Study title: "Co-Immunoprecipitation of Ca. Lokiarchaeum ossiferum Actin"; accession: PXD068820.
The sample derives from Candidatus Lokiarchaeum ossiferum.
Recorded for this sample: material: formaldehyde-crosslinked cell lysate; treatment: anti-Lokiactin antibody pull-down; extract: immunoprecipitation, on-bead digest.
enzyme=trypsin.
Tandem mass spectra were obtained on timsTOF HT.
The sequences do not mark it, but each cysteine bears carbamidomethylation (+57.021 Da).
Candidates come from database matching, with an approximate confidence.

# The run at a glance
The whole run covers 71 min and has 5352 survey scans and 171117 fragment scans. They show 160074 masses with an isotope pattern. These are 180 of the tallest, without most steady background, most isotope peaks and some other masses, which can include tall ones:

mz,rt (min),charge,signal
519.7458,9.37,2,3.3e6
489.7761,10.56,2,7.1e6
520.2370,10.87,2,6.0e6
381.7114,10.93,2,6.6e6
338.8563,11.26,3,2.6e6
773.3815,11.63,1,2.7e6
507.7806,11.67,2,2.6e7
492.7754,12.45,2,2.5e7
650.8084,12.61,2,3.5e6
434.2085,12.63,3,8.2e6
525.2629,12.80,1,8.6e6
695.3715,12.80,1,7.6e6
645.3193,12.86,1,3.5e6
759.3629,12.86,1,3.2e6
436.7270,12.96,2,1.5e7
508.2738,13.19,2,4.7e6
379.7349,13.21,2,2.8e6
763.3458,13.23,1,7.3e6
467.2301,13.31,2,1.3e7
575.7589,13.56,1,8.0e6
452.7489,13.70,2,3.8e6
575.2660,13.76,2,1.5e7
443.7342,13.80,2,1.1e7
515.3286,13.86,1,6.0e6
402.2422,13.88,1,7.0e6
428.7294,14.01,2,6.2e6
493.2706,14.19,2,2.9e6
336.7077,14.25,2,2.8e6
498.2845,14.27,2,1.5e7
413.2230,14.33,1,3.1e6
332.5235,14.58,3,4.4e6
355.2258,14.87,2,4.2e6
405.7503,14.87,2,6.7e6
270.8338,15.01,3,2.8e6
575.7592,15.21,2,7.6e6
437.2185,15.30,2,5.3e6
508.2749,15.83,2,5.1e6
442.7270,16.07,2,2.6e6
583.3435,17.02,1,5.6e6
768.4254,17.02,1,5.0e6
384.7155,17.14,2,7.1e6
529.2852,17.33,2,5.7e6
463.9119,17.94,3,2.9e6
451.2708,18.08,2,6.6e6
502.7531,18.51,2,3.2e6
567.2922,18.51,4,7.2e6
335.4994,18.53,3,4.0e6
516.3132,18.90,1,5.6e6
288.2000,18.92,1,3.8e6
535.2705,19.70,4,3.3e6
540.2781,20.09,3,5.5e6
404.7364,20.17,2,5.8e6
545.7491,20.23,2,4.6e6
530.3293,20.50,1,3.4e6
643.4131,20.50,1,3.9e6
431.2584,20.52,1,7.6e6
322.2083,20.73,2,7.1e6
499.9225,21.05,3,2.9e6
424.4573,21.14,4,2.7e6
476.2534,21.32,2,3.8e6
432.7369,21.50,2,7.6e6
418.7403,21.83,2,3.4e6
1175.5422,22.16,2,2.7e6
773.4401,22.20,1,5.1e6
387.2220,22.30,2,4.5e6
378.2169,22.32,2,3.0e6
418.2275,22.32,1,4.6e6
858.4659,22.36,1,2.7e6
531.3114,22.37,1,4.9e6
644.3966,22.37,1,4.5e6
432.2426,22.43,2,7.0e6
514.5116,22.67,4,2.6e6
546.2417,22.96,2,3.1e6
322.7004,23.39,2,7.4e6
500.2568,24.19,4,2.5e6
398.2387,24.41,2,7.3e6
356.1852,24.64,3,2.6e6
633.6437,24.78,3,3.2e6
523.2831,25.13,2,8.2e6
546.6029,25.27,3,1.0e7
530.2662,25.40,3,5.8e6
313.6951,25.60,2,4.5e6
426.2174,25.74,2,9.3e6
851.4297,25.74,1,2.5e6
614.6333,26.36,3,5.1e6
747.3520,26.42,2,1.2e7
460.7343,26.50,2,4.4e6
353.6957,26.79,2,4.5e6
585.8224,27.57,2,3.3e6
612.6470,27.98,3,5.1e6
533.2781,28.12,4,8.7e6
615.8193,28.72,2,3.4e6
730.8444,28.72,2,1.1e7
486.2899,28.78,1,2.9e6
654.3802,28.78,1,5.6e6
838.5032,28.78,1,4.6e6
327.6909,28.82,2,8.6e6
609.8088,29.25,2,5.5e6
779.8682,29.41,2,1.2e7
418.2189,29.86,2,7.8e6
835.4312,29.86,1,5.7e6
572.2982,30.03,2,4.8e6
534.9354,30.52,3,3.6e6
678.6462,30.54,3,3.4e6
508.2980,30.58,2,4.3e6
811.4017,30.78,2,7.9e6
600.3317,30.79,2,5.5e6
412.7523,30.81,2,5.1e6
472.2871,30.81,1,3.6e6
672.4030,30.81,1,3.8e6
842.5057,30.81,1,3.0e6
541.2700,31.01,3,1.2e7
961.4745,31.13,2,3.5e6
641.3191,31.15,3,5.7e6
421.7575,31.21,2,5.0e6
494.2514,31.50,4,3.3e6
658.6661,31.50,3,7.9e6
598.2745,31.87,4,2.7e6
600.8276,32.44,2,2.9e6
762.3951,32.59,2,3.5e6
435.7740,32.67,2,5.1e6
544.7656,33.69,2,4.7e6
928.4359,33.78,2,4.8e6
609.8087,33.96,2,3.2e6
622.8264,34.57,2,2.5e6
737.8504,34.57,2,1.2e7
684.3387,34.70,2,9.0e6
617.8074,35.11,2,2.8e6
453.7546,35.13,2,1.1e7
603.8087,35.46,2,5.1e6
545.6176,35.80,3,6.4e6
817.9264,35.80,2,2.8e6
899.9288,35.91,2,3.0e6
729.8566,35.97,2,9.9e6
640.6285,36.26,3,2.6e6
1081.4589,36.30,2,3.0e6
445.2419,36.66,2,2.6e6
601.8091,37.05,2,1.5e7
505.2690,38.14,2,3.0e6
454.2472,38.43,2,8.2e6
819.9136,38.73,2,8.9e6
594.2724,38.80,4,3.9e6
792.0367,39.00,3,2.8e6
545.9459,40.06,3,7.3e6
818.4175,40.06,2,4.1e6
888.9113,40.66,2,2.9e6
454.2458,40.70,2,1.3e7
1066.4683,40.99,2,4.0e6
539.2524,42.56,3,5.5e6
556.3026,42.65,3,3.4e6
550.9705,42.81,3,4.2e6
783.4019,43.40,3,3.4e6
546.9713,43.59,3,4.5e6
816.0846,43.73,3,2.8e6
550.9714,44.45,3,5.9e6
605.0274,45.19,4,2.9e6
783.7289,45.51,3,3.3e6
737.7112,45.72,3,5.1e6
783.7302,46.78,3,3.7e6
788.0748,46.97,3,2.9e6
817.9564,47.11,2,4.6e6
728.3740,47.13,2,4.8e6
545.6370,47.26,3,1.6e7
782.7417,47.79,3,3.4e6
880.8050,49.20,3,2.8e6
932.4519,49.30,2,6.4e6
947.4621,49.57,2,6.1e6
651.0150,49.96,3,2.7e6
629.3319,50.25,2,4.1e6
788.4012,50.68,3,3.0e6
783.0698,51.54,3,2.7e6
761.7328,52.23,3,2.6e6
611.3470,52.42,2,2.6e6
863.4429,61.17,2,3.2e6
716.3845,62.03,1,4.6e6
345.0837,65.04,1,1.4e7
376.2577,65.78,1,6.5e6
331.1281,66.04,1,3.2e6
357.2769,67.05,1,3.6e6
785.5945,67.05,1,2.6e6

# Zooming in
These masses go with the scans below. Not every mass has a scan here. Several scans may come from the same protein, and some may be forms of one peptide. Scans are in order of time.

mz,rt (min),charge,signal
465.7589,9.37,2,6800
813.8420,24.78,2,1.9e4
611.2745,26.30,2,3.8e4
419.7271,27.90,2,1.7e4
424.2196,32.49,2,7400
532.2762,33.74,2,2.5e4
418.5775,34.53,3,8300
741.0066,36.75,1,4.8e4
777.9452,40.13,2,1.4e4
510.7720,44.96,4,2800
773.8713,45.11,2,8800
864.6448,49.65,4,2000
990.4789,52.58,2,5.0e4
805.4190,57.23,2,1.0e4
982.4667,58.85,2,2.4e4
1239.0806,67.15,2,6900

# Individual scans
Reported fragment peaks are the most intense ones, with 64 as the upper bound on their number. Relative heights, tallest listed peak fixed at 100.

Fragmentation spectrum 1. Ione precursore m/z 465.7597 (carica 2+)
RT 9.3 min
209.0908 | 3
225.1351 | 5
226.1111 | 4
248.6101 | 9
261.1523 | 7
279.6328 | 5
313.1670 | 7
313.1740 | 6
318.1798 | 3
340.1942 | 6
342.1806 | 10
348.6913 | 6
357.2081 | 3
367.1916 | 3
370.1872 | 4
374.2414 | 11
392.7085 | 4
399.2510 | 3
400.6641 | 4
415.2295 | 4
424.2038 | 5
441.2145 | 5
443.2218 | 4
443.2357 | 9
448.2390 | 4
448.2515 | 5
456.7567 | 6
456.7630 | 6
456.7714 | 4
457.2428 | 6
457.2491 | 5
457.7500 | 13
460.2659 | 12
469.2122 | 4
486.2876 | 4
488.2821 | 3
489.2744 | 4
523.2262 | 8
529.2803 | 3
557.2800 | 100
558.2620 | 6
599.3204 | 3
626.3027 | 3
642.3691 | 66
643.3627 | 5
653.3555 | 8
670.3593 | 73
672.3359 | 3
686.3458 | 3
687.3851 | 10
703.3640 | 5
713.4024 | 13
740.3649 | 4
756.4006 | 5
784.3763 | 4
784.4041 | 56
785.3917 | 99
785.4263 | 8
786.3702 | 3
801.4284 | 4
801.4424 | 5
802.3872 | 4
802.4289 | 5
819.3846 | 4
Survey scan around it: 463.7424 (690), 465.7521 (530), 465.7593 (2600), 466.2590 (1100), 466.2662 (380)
Likeliest peptide: ARNTNLNK (fairly high)
Source protein: Thiamine pyrophosphate enzyme TPP-binding domain-containing protein (NEF87_002873, A0ABY6HSV5)
Peak assignments: [(261.1523, "y2"), (374.2414, "y3"), (488.2821, "y4"), (703.3640, "y6"), (443.2357, "b4"), (557.2800, "b5"), (670.3593, "b6"), (784.4041, "b7"), (392.7085, "b7++"), (357.2081, "y3-NH3"), (686.3458, "y6-NH3"), (529.2803, "a5"), (642.3691, "a6"), (456.7567, "precursor-H2O++"), (457.2491, "precursor-NH3++"), (443.2218, "internal NTNL")]

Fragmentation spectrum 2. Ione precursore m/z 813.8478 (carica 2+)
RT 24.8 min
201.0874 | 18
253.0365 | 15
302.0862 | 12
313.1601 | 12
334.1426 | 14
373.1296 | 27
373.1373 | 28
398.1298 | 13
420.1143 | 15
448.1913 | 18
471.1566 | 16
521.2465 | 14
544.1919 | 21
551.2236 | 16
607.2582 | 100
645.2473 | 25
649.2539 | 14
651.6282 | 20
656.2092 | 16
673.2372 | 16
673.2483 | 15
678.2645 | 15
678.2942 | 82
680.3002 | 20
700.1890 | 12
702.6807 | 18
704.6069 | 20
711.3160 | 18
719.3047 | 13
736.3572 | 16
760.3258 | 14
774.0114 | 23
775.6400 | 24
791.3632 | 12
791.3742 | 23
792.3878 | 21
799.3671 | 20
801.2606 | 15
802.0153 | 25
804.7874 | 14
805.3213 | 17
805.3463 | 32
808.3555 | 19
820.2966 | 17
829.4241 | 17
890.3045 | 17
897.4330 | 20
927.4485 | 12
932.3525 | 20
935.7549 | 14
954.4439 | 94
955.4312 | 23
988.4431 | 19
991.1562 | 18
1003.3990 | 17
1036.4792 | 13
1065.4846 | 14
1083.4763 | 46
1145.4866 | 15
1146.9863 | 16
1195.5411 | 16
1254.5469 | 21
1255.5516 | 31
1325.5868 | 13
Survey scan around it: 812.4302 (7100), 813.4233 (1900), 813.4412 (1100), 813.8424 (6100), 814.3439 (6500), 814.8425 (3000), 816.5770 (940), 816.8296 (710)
Likeliest peptide: GDEANGEYIATDEDK (high)
Source protein: Thiamine pyrophosphate enzyme TPP-binding domain-containing protein (NEF87_002873, A0ABY6HSV5)
Peak assignments: [(607.2582, "y5"), (678.2942, "y6"), (791.3742, "y7"), (954.4439, "y8"), (1083.4763, "y9"), (1254.5469, "y11"), (1325.5868, "y12"), (373.1373, "b4"), (544.1919, "b6"), (673.2372, "b7"), (1065.4846, "y9-H2O"), (719.3047, "y13-NH3++"), (656.2092, "b7-NH3"), (932.3525, "b9-NH3"), (1003.3990, "b10-NH3"), (645.2473, "a7"), (805.3213, "precursor-NH3++"), (1255.5516, "y11 iso1")]

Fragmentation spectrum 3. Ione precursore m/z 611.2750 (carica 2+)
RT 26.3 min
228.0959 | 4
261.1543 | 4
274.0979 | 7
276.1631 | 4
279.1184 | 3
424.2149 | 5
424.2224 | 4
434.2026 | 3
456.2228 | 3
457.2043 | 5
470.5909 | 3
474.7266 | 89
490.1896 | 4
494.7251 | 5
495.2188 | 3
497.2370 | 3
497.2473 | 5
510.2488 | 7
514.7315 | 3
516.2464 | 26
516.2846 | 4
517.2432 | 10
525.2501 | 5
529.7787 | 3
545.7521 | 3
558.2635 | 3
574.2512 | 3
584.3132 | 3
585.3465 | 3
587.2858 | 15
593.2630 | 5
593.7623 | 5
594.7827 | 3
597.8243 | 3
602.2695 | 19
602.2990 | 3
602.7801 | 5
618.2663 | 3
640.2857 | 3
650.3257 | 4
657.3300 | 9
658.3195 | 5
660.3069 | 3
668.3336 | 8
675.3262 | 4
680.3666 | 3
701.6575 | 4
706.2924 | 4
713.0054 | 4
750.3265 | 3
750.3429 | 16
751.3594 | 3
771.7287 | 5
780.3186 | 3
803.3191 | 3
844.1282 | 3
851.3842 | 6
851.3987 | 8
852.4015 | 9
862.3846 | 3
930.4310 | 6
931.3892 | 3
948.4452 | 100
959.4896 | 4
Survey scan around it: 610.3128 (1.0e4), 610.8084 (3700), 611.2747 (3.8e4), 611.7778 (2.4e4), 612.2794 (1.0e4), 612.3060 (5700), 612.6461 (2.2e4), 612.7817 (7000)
Likeliest peptide: DGTPTYYYNK (high)
Source protein: Thiamine pyrophosphate enzyme TPP-binding domain-containing protein (NEF87_002873, A0ABY6HSV5)
Peak assignments: [(261.1543, "y2"), (424.2224, "y3"), (587.2858, "y4"), (750.3429, "y5"), (851.3987, "y6"), (948.4452, "y7"), (474.7266, "y7++"), (525.2501, "y8++"), (930.4310, "y7-H2O"), (516.2464, "y8-H2O++"), (780.3186, "b7-H2O"), (602.2695, "precursor-H2O++")]

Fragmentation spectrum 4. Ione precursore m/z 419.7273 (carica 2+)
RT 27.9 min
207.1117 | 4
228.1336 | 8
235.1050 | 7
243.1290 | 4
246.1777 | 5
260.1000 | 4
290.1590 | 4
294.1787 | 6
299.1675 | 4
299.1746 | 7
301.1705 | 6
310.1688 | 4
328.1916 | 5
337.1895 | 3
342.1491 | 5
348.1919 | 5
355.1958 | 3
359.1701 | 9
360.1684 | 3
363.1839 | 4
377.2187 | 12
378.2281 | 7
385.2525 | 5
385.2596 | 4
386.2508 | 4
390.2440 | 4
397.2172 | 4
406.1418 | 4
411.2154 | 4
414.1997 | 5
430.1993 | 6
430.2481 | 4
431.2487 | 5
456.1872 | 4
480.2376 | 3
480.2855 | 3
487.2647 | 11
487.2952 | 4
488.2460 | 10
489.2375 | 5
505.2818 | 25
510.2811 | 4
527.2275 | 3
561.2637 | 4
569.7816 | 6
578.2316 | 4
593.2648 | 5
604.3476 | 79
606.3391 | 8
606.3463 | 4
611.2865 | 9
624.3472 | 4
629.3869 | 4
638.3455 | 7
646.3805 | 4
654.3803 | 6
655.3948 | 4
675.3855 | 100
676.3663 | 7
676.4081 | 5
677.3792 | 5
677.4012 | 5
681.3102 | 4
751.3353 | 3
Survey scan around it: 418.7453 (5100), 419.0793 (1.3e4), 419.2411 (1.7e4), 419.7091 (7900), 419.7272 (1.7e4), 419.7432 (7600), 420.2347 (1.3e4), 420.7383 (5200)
Likeliest peptide: YAVQMVK (high)
Source protein: Thiamine pyrophosphate enzyme TPP-binding domain-containing protein (NEF87_002873, A0ABY6HSV5)
Peak assignments: [(246.1777, "y2"), (377.2187, "y3"), (505.2818, "y4"), (604.3476, "y5"), (675.3855, "y6"), (235.1050, "b2"), (593.2648, "b5"), (487.2647, "y4-H2O"), (488.2460, "y4-NH3"), (207.1117, "a2"), (411.2154, "precursor-NH3++"), (228.1336, "internal VQ"), (299.1675, "internal AVQ"), (359.1701, "internal VQM")]

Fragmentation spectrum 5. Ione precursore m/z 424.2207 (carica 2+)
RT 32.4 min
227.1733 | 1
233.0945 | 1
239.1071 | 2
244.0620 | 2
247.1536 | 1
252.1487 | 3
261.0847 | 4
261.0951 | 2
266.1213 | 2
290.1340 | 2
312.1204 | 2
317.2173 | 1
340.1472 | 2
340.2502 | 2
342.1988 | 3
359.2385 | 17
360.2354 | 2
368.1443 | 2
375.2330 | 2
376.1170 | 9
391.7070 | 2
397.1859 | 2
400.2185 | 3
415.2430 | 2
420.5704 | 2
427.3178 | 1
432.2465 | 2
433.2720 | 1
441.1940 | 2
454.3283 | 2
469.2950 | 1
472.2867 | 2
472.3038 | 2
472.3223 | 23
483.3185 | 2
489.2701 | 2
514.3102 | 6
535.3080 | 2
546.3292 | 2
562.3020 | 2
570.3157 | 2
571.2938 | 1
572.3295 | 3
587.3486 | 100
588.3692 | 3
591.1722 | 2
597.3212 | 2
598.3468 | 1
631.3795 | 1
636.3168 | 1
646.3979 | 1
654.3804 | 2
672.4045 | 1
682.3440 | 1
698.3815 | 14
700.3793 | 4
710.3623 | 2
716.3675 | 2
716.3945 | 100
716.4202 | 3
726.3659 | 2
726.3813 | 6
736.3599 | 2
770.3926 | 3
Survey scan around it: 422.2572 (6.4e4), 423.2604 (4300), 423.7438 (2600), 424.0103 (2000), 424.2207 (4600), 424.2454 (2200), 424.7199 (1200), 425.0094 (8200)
Likeliest peptide: MEDILAR (high)
Source protein: Thiamine pyrophosphate enzyme TPP-binding domain-containing protein (NEF87_002873, A0ABY6HSV5)
Peak assignments: [(359.2385, "y3"), (472.3223, "y4"), (587.3486, "y5"), (716.3945, "y6"), (376.1170, "b3"), (570.3157, "y5-NH3"), (698.3815, "y6-H2O"), (233.0945, "a2"), (227.1733, "internal IL"), (342.1988, "internal DIL")]

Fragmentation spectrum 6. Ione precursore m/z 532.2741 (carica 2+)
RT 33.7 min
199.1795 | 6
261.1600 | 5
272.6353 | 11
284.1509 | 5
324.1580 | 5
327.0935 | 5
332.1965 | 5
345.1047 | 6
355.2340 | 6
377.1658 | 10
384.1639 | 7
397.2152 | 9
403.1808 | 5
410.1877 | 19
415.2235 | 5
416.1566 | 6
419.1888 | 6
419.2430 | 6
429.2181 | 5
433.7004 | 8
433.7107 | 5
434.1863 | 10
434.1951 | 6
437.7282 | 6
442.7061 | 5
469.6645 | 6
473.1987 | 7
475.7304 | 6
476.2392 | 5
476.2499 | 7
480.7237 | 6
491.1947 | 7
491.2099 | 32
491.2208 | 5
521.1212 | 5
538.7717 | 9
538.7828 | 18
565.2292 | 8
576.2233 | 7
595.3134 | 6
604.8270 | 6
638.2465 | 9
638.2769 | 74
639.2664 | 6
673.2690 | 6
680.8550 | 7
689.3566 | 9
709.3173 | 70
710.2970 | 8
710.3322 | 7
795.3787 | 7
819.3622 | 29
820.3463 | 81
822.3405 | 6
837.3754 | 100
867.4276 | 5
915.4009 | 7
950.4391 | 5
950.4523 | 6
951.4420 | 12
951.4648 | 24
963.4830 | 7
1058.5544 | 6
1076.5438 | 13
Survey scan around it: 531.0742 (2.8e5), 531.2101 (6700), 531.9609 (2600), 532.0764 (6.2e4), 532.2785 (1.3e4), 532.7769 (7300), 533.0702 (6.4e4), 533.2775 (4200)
Likeliest peptide: LLQAFGGDDK (high)
Source protein: Thiamine pyrophosphate enzyme TPP-binding domain-containing protein (NEF87_002873, A0ABY6HSV5)
Peak assignments: [(377.1658, "y3"), (434.1863, "y4"), (491.2099, "y5"), (638.2769, "y6"), (709.3173, "y7"), (837.3754, "y8"), (419.1888, "y8++"), (950.4523, "y9"), (475.7304, "y9++"), (355.2340, "b3"), (473.1987, "y5-H2O"), (819.3622, "y8-H2O"), (820.3463, "y8-NH3"), (410.1877, "y8-H2O++"), (199.1795, "a2"), (345.1047, "internal GGDD")]

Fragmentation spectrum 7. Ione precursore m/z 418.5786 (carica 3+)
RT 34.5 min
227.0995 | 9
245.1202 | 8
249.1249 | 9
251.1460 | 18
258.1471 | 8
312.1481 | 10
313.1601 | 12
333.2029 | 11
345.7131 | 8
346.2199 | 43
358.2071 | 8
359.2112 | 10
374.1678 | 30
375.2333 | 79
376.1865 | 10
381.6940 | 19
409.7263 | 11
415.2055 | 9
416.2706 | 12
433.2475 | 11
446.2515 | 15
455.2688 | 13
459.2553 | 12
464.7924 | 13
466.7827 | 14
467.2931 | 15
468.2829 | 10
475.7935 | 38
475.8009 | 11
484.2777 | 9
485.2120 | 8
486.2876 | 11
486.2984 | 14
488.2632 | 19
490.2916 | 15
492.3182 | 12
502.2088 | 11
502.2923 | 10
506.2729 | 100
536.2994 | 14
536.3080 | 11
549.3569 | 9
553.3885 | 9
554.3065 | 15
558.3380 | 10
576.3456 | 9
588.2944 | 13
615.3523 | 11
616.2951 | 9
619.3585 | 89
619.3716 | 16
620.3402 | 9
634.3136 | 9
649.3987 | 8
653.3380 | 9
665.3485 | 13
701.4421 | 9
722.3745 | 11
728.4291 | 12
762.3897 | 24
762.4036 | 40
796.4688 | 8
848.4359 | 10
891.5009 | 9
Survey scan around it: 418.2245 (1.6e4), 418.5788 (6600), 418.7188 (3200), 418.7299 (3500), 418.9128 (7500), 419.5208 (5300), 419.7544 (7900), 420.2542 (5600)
Likeliest peptide: HLLKPEFLEK (high)
Source protein: Thiamine pyrophosphate enzyme TPP-binding domain-containing protein (NEF87_002873, A0ABY6HSV5)
Peak assignments: [(536.3080, "y4"), (665.3485, "y5"), (762.4036, "y6"), (502.2923, "y8++"), (251.1460, "b2"), (433.2475, "b7++"), (554.3065, "b9++"), (258.1471, "y2-H2O"), (346.2199, "b3-H2O")]

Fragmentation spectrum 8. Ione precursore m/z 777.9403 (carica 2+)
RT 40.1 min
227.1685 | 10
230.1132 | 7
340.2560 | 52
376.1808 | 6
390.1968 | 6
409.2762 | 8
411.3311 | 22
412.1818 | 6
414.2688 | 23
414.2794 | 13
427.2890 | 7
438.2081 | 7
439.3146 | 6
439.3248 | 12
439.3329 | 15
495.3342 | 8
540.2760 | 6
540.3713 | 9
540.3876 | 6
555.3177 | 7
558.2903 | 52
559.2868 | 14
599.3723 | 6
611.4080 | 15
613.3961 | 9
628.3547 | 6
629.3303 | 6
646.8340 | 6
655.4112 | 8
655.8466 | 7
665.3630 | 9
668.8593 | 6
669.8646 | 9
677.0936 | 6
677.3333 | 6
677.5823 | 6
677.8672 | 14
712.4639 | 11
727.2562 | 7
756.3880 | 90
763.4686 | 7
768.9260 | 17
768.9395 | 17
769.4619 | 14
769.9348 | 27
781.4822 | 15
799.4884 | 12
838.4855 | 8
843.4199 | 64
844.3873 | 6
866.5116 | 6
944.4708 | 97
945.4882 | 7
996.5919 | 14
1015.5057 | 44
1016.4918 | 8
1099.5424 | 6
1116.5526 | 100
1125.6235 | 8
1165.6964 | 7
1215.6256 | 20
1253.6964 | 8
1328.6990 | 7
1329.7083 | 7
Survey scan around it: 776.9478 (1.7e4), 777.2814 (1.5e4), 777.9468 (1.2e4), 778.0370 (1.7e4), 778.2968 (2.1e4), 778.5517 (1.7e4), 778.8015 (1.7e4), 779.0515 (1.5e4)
Likeliest peptide: LILVTATSPTPAGEGK (high)
Source protein: formate--tetrahydrofolate ligase (NEF87_001147, A0ABY6HPN8)
Peak assignments: [(390.1968, "y4"), (558.2903, "y6"), (756.3880, "y8"), (843.4199, "y9"), (944.4708, "y10"), (1015.5057, "y11"), (1116.5526, "y12"), (1215.6256, "y13"), (1328.6990, "y14"), (340.2560, "b3"), (439.3248, "b4"), (540.3713, "b5"), (611.4080, "b6"), (712.4639, "b7"), (799.4884, "b8"), (1165.6964, "b12"), (540.2760, "y6-H2O"), (1099.5424, "y12-NH3"), (655.8466, "y14-H2O++"), (781.4822, "b8-H2O"), (411.3311, "a4"), (768.9395, "precursor-H2O++"), (412.1818, "internal PAGEG"), (427.2890, "internal ILVT"), (1329.7083, "y14 iso1")]

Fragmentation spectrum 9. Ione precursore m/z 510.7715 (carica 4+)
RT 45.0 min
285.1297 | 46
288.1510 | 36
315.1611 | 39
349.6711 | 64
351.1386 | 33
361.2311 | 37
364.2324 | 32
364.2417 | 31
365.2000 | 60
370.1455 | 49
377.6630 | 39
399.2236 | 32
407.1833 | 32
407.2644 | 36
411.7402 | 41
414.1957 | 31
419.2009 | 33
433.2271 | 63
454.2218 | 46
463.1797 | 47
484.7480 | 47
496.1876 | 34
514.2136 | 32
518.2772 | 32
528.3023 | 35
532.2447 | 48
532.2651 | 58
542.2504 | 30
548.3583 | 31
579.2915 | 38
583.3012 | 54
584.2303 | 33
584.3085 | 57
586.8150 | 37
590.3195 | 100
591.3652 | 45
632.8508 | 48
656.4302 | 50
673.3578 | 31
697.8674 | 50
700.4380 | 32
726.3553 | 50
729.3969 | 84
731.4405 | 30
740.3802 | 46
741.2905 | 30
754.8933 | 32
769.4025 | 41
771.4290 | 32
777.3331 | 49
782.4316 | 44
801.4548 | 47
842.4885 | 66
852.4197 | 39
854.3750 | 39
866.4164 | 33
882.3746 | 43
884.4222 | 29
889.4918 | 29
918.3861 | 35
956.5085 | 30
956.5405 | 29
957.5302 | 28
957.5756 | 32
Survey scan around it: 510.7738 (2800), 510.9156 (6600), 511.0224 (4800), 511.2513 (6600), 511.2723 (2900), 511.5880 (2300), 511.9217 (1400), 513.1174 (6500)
Likeliest peptide: IIHFGGDGSTVNIGHQFLK (fairly high)
Source protein: Thiamine pyrophosphate enzyme TPP-binding domain-containing protein (NEF87_002873, A0ABY6HSV5)
Peak assignments: [(407.2644, "y3"), (729.3969, "y6"), (365.2000, "y6++"), (842.4885, "y7"), (956.5405, "y8"), (528.3023, "y9++"), (364.2324, "b3"), (740.3802, "b7"), (884.4222, "b9"), (866.4164, "b9-H2O")]

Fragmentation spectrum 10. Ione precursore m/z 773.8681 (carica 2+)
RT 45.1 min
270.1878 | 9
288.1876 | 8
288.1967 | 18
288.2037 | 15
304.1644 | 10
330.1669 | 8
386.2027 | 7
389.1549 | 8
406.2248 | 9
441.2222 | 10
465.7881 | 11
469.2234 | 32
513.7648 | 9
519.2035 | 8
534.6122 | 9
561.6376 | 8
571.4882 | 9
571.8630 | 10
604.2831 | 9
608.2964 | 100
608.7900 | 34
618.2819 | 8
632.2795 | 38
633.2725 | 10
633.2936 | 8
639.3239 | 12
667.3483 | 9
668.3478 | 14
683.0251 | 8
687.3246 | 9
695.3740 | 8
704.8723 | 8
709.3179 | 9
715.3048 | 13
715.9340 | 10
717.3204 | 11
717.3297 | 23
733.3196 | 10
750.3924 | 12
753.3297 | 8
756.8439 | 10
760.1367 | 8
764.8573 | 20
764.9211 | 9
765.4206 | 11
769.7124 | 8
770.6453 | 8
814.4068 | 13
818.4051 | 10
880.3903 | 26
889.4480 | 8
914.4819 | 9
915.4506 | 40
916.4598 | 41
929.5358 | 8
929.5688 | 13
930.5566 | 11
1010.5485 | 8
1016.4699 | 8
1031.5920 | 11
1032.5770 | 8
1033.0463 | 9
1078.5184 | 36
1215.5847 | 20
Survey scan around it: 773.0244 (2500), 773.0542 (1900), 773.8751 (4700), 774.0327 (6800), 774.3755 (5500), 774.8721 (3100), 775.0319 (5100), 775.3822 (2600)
Likeliest peptide: not identified

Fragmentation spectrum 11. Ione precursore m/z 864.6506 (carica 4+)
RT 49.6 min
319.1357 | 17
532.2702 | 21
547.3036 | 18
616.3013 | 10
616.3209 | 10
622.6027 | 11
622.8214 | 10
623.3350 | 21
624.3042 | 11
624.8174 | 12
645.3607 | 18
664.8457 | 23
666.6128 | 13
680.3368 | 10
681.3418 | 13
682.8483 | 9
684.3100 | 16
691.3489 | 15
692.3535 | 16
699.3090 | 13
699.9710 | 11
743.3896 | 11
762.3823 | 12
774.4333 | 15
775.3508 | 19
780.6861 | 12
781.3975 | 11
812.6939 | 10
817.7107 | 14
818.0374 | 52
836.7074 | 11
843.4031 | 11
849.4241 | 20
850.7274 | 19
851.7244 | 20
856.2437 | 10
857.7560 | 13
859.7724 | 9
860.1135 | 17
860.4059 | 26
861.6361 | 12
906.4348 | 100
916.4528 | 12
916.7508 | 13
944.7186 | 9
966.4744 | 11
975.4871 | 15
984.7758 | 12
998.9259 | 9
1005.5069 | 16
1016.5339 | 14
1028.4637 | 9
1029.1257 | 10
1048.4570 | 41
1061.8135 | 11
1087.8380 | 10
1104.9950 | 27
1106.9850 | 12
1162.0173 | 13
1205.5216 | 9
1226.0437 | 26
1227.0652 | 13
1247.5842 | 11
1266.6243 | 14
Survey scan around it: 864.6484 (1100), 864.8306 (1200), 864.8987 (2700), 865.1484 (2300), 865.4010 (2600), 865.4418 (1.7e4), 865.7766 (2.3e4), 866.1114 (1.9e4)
Likeliest peptide: DQHHINPGHGLCPGCGAGMVINQVGSAADMVAGK (fairly high)
Source protein: Thiamine pyrophosphate enzyme TPP-binding domain-containing protein (NEF87_002873, A0ABY6HSV5)
Peak assignments: [(691.3489, "y7"), (762.3823, "y8"), (849.4241, "y9"), (906.4348, "y10"), (1005.5069, "y11"), (1247.5842, "y13"), (624.3042, "y13++"), (622.6027, "b18+++"), (998.9259, "b19++"), (1048.4570, "b20++"), (699.3090, "b20+++"), (1104.9950, "b21++"), (1162.0173, "b22++"), (1226.0437, "b23++"), (817.7107, "b23+++"), (850.7274, "b24+++"), (860.4059, "precursor-NH3++++")]

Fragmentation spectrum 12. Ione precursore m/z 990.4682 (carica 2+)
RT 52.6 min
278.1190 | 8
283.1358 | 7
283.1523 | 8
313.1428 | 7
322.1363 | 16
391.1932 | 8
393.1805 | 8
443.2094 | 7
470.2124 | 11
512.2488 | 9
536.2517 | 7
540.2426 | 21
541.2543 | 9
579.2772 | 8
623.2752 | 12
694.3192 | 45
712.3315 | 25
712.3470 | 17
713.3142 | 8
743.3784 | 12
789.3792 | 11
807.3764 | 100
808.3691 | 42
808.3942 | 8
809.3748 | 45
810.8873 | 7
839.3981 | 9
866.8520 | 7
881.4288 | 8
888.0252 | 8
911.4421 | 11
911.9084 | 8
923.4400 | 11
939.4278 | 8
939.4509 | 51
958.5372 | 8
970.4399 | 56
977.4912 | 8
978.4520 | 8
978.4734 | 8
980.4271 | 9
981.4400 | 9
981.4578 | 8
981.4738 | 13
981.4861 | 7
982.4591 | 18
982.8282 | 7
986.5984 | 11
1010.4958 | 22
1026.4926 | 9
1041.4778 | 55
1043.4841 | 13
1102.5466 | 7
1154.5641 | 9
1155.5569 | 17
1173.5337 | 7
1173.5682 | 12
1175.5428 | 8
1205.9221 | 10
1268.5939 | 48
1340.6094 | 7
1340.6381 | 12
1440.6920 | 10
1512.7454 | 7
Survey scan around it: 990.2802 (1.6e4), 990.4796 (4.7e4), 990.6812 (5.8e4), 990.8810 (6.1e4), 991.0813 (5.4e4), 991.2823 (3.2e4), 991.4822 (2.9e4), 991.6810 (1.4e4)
Likeliest peptide: SAYFATANIAYPMDLM[Oxidation]GK (medium) / SAYFATANIAYPM[Oxidation]DLMGK (very low)
Source protein: Thiamine pyrophosphate enzyme TPP-binding domain-containing protein (NEF87_002873, A0ABY6HSV5)
Peak assignments (first sequence): [(579.2772, "y5"), (807.3764, "y7"), (970.4399, "y8"), (1041.4778, "y9"), (1154.5641, "y10"), (1268.5939, "y11"), (1440.6920, "y13"), (911.4421, "y16++"), (322.1363, "b3"), (540.2426, "b5"), (712.3315, "b7"), (939.4509, "b9"), (1010.4958, "b10"), (1173.5682, "b11"), (743.3784, "y7-CH4SO"), (623.2752, "b6-H2O"), (694.3192, "b7-H2O"), (808.3691, "b8-H2O"), (1155.5569, "b11-H2O"), (512.2488, "a5"), (981.4578, "precursor-H2O++")]

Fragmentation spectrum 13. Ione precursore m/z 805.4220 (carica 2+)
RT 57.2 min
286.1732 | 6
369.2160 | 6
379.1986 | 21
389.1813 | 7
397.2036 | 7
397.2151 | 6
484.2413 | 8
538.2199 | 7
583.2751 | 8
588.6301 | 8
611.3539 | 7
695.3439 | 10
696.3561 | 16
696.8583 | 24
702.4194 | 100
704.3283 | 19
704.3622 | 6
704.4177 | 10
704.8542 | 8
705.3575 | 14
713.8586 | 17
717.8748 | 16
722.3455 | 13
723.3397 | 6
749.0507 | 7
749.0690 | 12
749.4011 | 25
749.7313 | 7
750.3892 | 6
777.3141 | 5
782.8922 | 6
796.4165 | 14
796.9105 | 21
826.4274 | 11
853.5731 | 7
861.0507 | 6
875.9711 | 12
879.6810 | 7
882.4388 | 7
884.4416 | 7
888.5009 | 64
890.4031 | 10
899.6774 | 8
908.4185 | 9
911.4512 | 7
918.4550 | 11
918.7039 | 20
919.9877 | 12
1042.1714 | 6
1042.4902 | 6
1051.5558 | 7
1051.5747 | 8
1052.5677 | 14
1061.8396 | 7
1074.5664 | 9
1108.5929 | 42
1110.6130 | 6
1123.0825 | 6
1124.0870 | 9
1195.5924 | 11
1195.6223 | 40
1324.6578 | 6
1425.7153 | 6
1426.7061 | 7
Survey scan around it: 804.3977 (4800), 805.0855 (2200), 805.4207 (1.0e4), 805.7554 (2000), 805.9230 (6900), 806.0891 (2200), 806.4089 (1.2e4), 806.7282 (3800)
Likeliest peptide: LATESGYWPLITMK (high)
Source protein: Thiamine pyrophosphate enzyme TPP-binding domain-containing protein (NEF87_002873, A0ABY6HSV5)
Peak assignments: [(379.1986, "y3"), (702.4194, "y6"), (888.5009, "y7"), (1051.5558, "y8"), (1108.5929, "y9"), (1195.6223, "y10"), (1324.6578, "y11"), (1425.7153, "y12"), (286.1732, "b3"), (722.3455, "b7"), (908.4185, "b8"), (704.3622, "y12-H2O++"), (704.8542, "y12-NH3++"), (397.2036, "b4-H2O"), (484.2413, "b5-H2O"), (704.3283, "b7-H2O"), (890.4031, "b8-H2O"), (796.4165, "precursor-H2O++"), (796.9105, "precursor-NH3++"), (705.3575, "y12-NH3++ iso1")]

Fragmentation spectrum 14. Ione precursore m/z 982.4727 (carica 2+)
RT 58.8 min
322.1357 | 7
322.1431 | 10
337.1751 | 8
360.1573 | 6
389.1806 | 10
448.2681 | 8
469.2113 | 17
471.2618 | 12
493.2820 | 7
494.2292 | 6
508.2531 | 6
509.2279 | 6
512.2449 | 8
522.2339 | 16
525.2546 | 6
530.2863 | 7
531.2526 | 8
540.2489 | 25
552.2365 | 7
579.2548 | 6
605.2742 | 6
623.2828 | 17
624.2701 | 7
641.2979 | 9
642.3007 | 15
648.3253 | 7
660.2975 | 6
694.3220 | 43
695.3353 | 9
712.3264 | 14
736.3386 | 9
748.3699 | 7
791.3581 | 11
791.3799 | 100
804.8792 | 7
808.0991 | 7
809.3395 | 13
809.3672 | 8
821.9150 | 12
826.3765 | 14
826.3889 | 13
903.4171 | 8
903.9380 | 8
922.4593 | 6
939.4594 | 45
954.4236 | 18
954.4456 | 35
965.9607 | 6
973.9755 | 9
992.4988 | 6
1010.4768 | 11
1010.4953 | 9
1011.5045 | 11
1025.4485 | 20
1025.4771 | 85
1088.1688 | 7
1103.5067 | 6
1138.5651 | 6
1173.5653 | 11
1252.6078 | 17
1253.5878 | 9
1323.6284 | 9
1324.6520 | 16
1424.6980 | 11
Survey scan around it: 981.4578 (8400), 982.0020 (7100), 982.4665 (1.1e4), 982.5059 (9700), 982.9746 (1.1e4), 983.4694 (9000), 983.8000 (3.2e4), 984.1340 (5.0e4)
Likeliest peptide: SAYFATANIAYPMDLMGK (high)
Source protein: Thiamine pyrophosphate enzyme TPP-binding domain-containing protein (NEF87_002873, A0ABY6HSV5)
Peak assignments: [(694.3220, "y6"), (791.3799, "y7"), (954.4456, "y8"), (1025.4771, "y9"), (1138.5651, "y10"), (1252.6078, "y11"), (1323.6284, "y12"), (1424.6980, "y13"), (748.3699, "y14++"), (821.9150, "y15++"), (903.4171, "y16++"), (322.1431, "b3"), (469.2113, "b4"), (540.2489, "b5"), (641.2979, "b6"), (712.3264, "b7"), (826.3765, "b8"), (939.4594, "b9"), (1010.4953, "b10"), (1173.5653, "b11"), (522.2339, "b5-H2O"), (623.2828, "b6-H2O"), (809.3395, "b8-NH3"), (992.4988, "b10-H2O"), (1253.5878, "b12-NH3"), (360.1573, "internal MDL"), (1011.5045, "b10 iso1")]

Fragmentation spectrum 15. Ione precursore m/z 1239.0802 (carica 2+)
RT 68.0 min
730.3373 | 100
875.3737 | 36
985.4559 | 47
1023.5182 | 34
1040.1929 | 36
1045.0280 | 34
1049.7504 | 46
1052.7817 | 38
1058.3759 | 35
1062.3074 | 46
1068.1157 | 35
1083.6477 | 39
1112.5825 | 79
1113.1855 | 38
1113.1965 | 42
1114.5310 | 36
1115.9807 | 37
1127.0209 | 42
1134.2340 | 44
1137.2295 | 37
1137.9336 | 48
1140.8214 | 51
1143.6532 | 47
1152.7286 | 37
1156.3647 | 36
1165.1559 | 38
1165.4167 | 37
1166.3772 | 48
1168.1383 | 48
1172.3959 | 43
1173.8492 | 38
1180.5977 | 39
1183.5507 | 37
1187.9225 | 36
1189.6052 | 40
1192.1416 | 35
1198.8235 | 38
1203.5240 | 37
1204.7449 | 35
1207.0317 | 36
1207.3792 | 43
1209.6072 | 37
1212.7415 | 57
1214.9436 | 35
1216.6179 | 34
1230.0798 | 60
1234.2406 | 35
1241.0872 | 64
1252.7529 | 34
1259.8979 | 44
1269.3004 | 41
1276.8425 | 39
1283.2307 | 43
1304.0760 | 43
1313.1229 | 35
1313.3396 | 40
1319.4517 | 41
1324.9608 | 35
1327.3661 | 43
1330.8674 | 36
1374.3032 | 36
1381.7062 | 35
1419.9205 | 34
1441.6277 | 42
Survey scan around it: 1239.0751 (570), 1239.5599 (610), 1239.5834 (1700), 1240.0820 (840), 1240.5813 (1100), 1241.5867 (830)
Likeliest peptide: no reliable match

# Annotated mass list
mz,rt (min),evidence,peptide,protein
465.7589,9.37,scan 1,ARNTNLNK,Thiamine pyrophosphate enzyme TPP-binding domain-containing protein (A0ABY6HSV5)
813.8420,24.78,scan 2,GDEANGEYIATDEDK,Thiamine pyrophosphate enzyme TPP-binding domain-containing protein (A0ABY6HSV5)
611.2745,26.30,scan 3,DGTPTYYYNK,Thiamine pyrophosphate enzyme TPP-binding domain-containing protein (A0ABY6HSV5)
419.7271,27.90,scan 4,YAVQMVK,Thiamine pyrophosphate enzyme TPP-binding domain-containing protein (A0ABY6HSV5)
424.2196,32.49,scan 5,MEDILAR,Thiamine pyrophosphate enzyme TPP-binding domain-containing protein (A0ABY6HSV5)
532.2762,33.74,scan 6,LLQAFGGDDK,Thiamine pyrophosphate enzyme TPP-binding domain-containing protein (A0ABY6HSV5)
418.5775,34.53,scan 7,HLLKPEFLEK,Thiamine pyrophosphate enzyme TPP-binding domain-containing protein (A0ABY6HSV5)
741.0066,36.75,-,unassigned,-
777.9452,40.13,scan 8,LILVTATSPTPAGEGK,formate--tetrahydrofolate ligase (A0ABY6HPN8)
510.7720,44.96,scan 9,IIHFGGDGSTVNIGHQFLK,Thiamine pyrophosphate enzyme TPP-binding domain-containing protein (A0ABY6HSV5)
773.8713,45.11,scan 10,unassigned,-
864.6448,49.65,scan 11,DQHHINPGHGLCPGCGAGMVINQVGSAADMVAGK,Thiamine pyrophosphate enzyme TPP-binding domain-containing protein (A0ABY6HSV5)
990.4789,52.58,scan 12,SAYFATANIAYPMDLM[Oxidation]GK (site uncertain),Thiamine pyrophosphate enzyme TPP-binding domain-containing protein (A0ABY6HSV5)
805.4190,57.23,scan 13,LATESGYWPLITMK,Thiamine pyrophosphate enzyme TPP-binding domain-containing protein (A0ABY6HSV5)
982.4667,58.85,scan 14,SAYFATANIAYPMDLMGK,Thiamine pyrophosphate enzyme TPP-binding domain-containing protein (A0ABY6HSV5)
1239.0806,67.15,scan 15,unassigned,-

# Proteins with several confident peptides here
- Scans 1, 2, 3, 4, 5, 6, 7, 9, 11, 12, 13 and 14: 11 peptides of Thiamine pyrophosphate enzyme TPP-binding domain-containing protein (NEF87_002873, A0ABY6HSV5). These scans cover residues 7-13, 76-93, 129-142, 145-154, 161-175, 188-197, 208-225, 229-235, 238-271 and 332-350 of its 369 residues.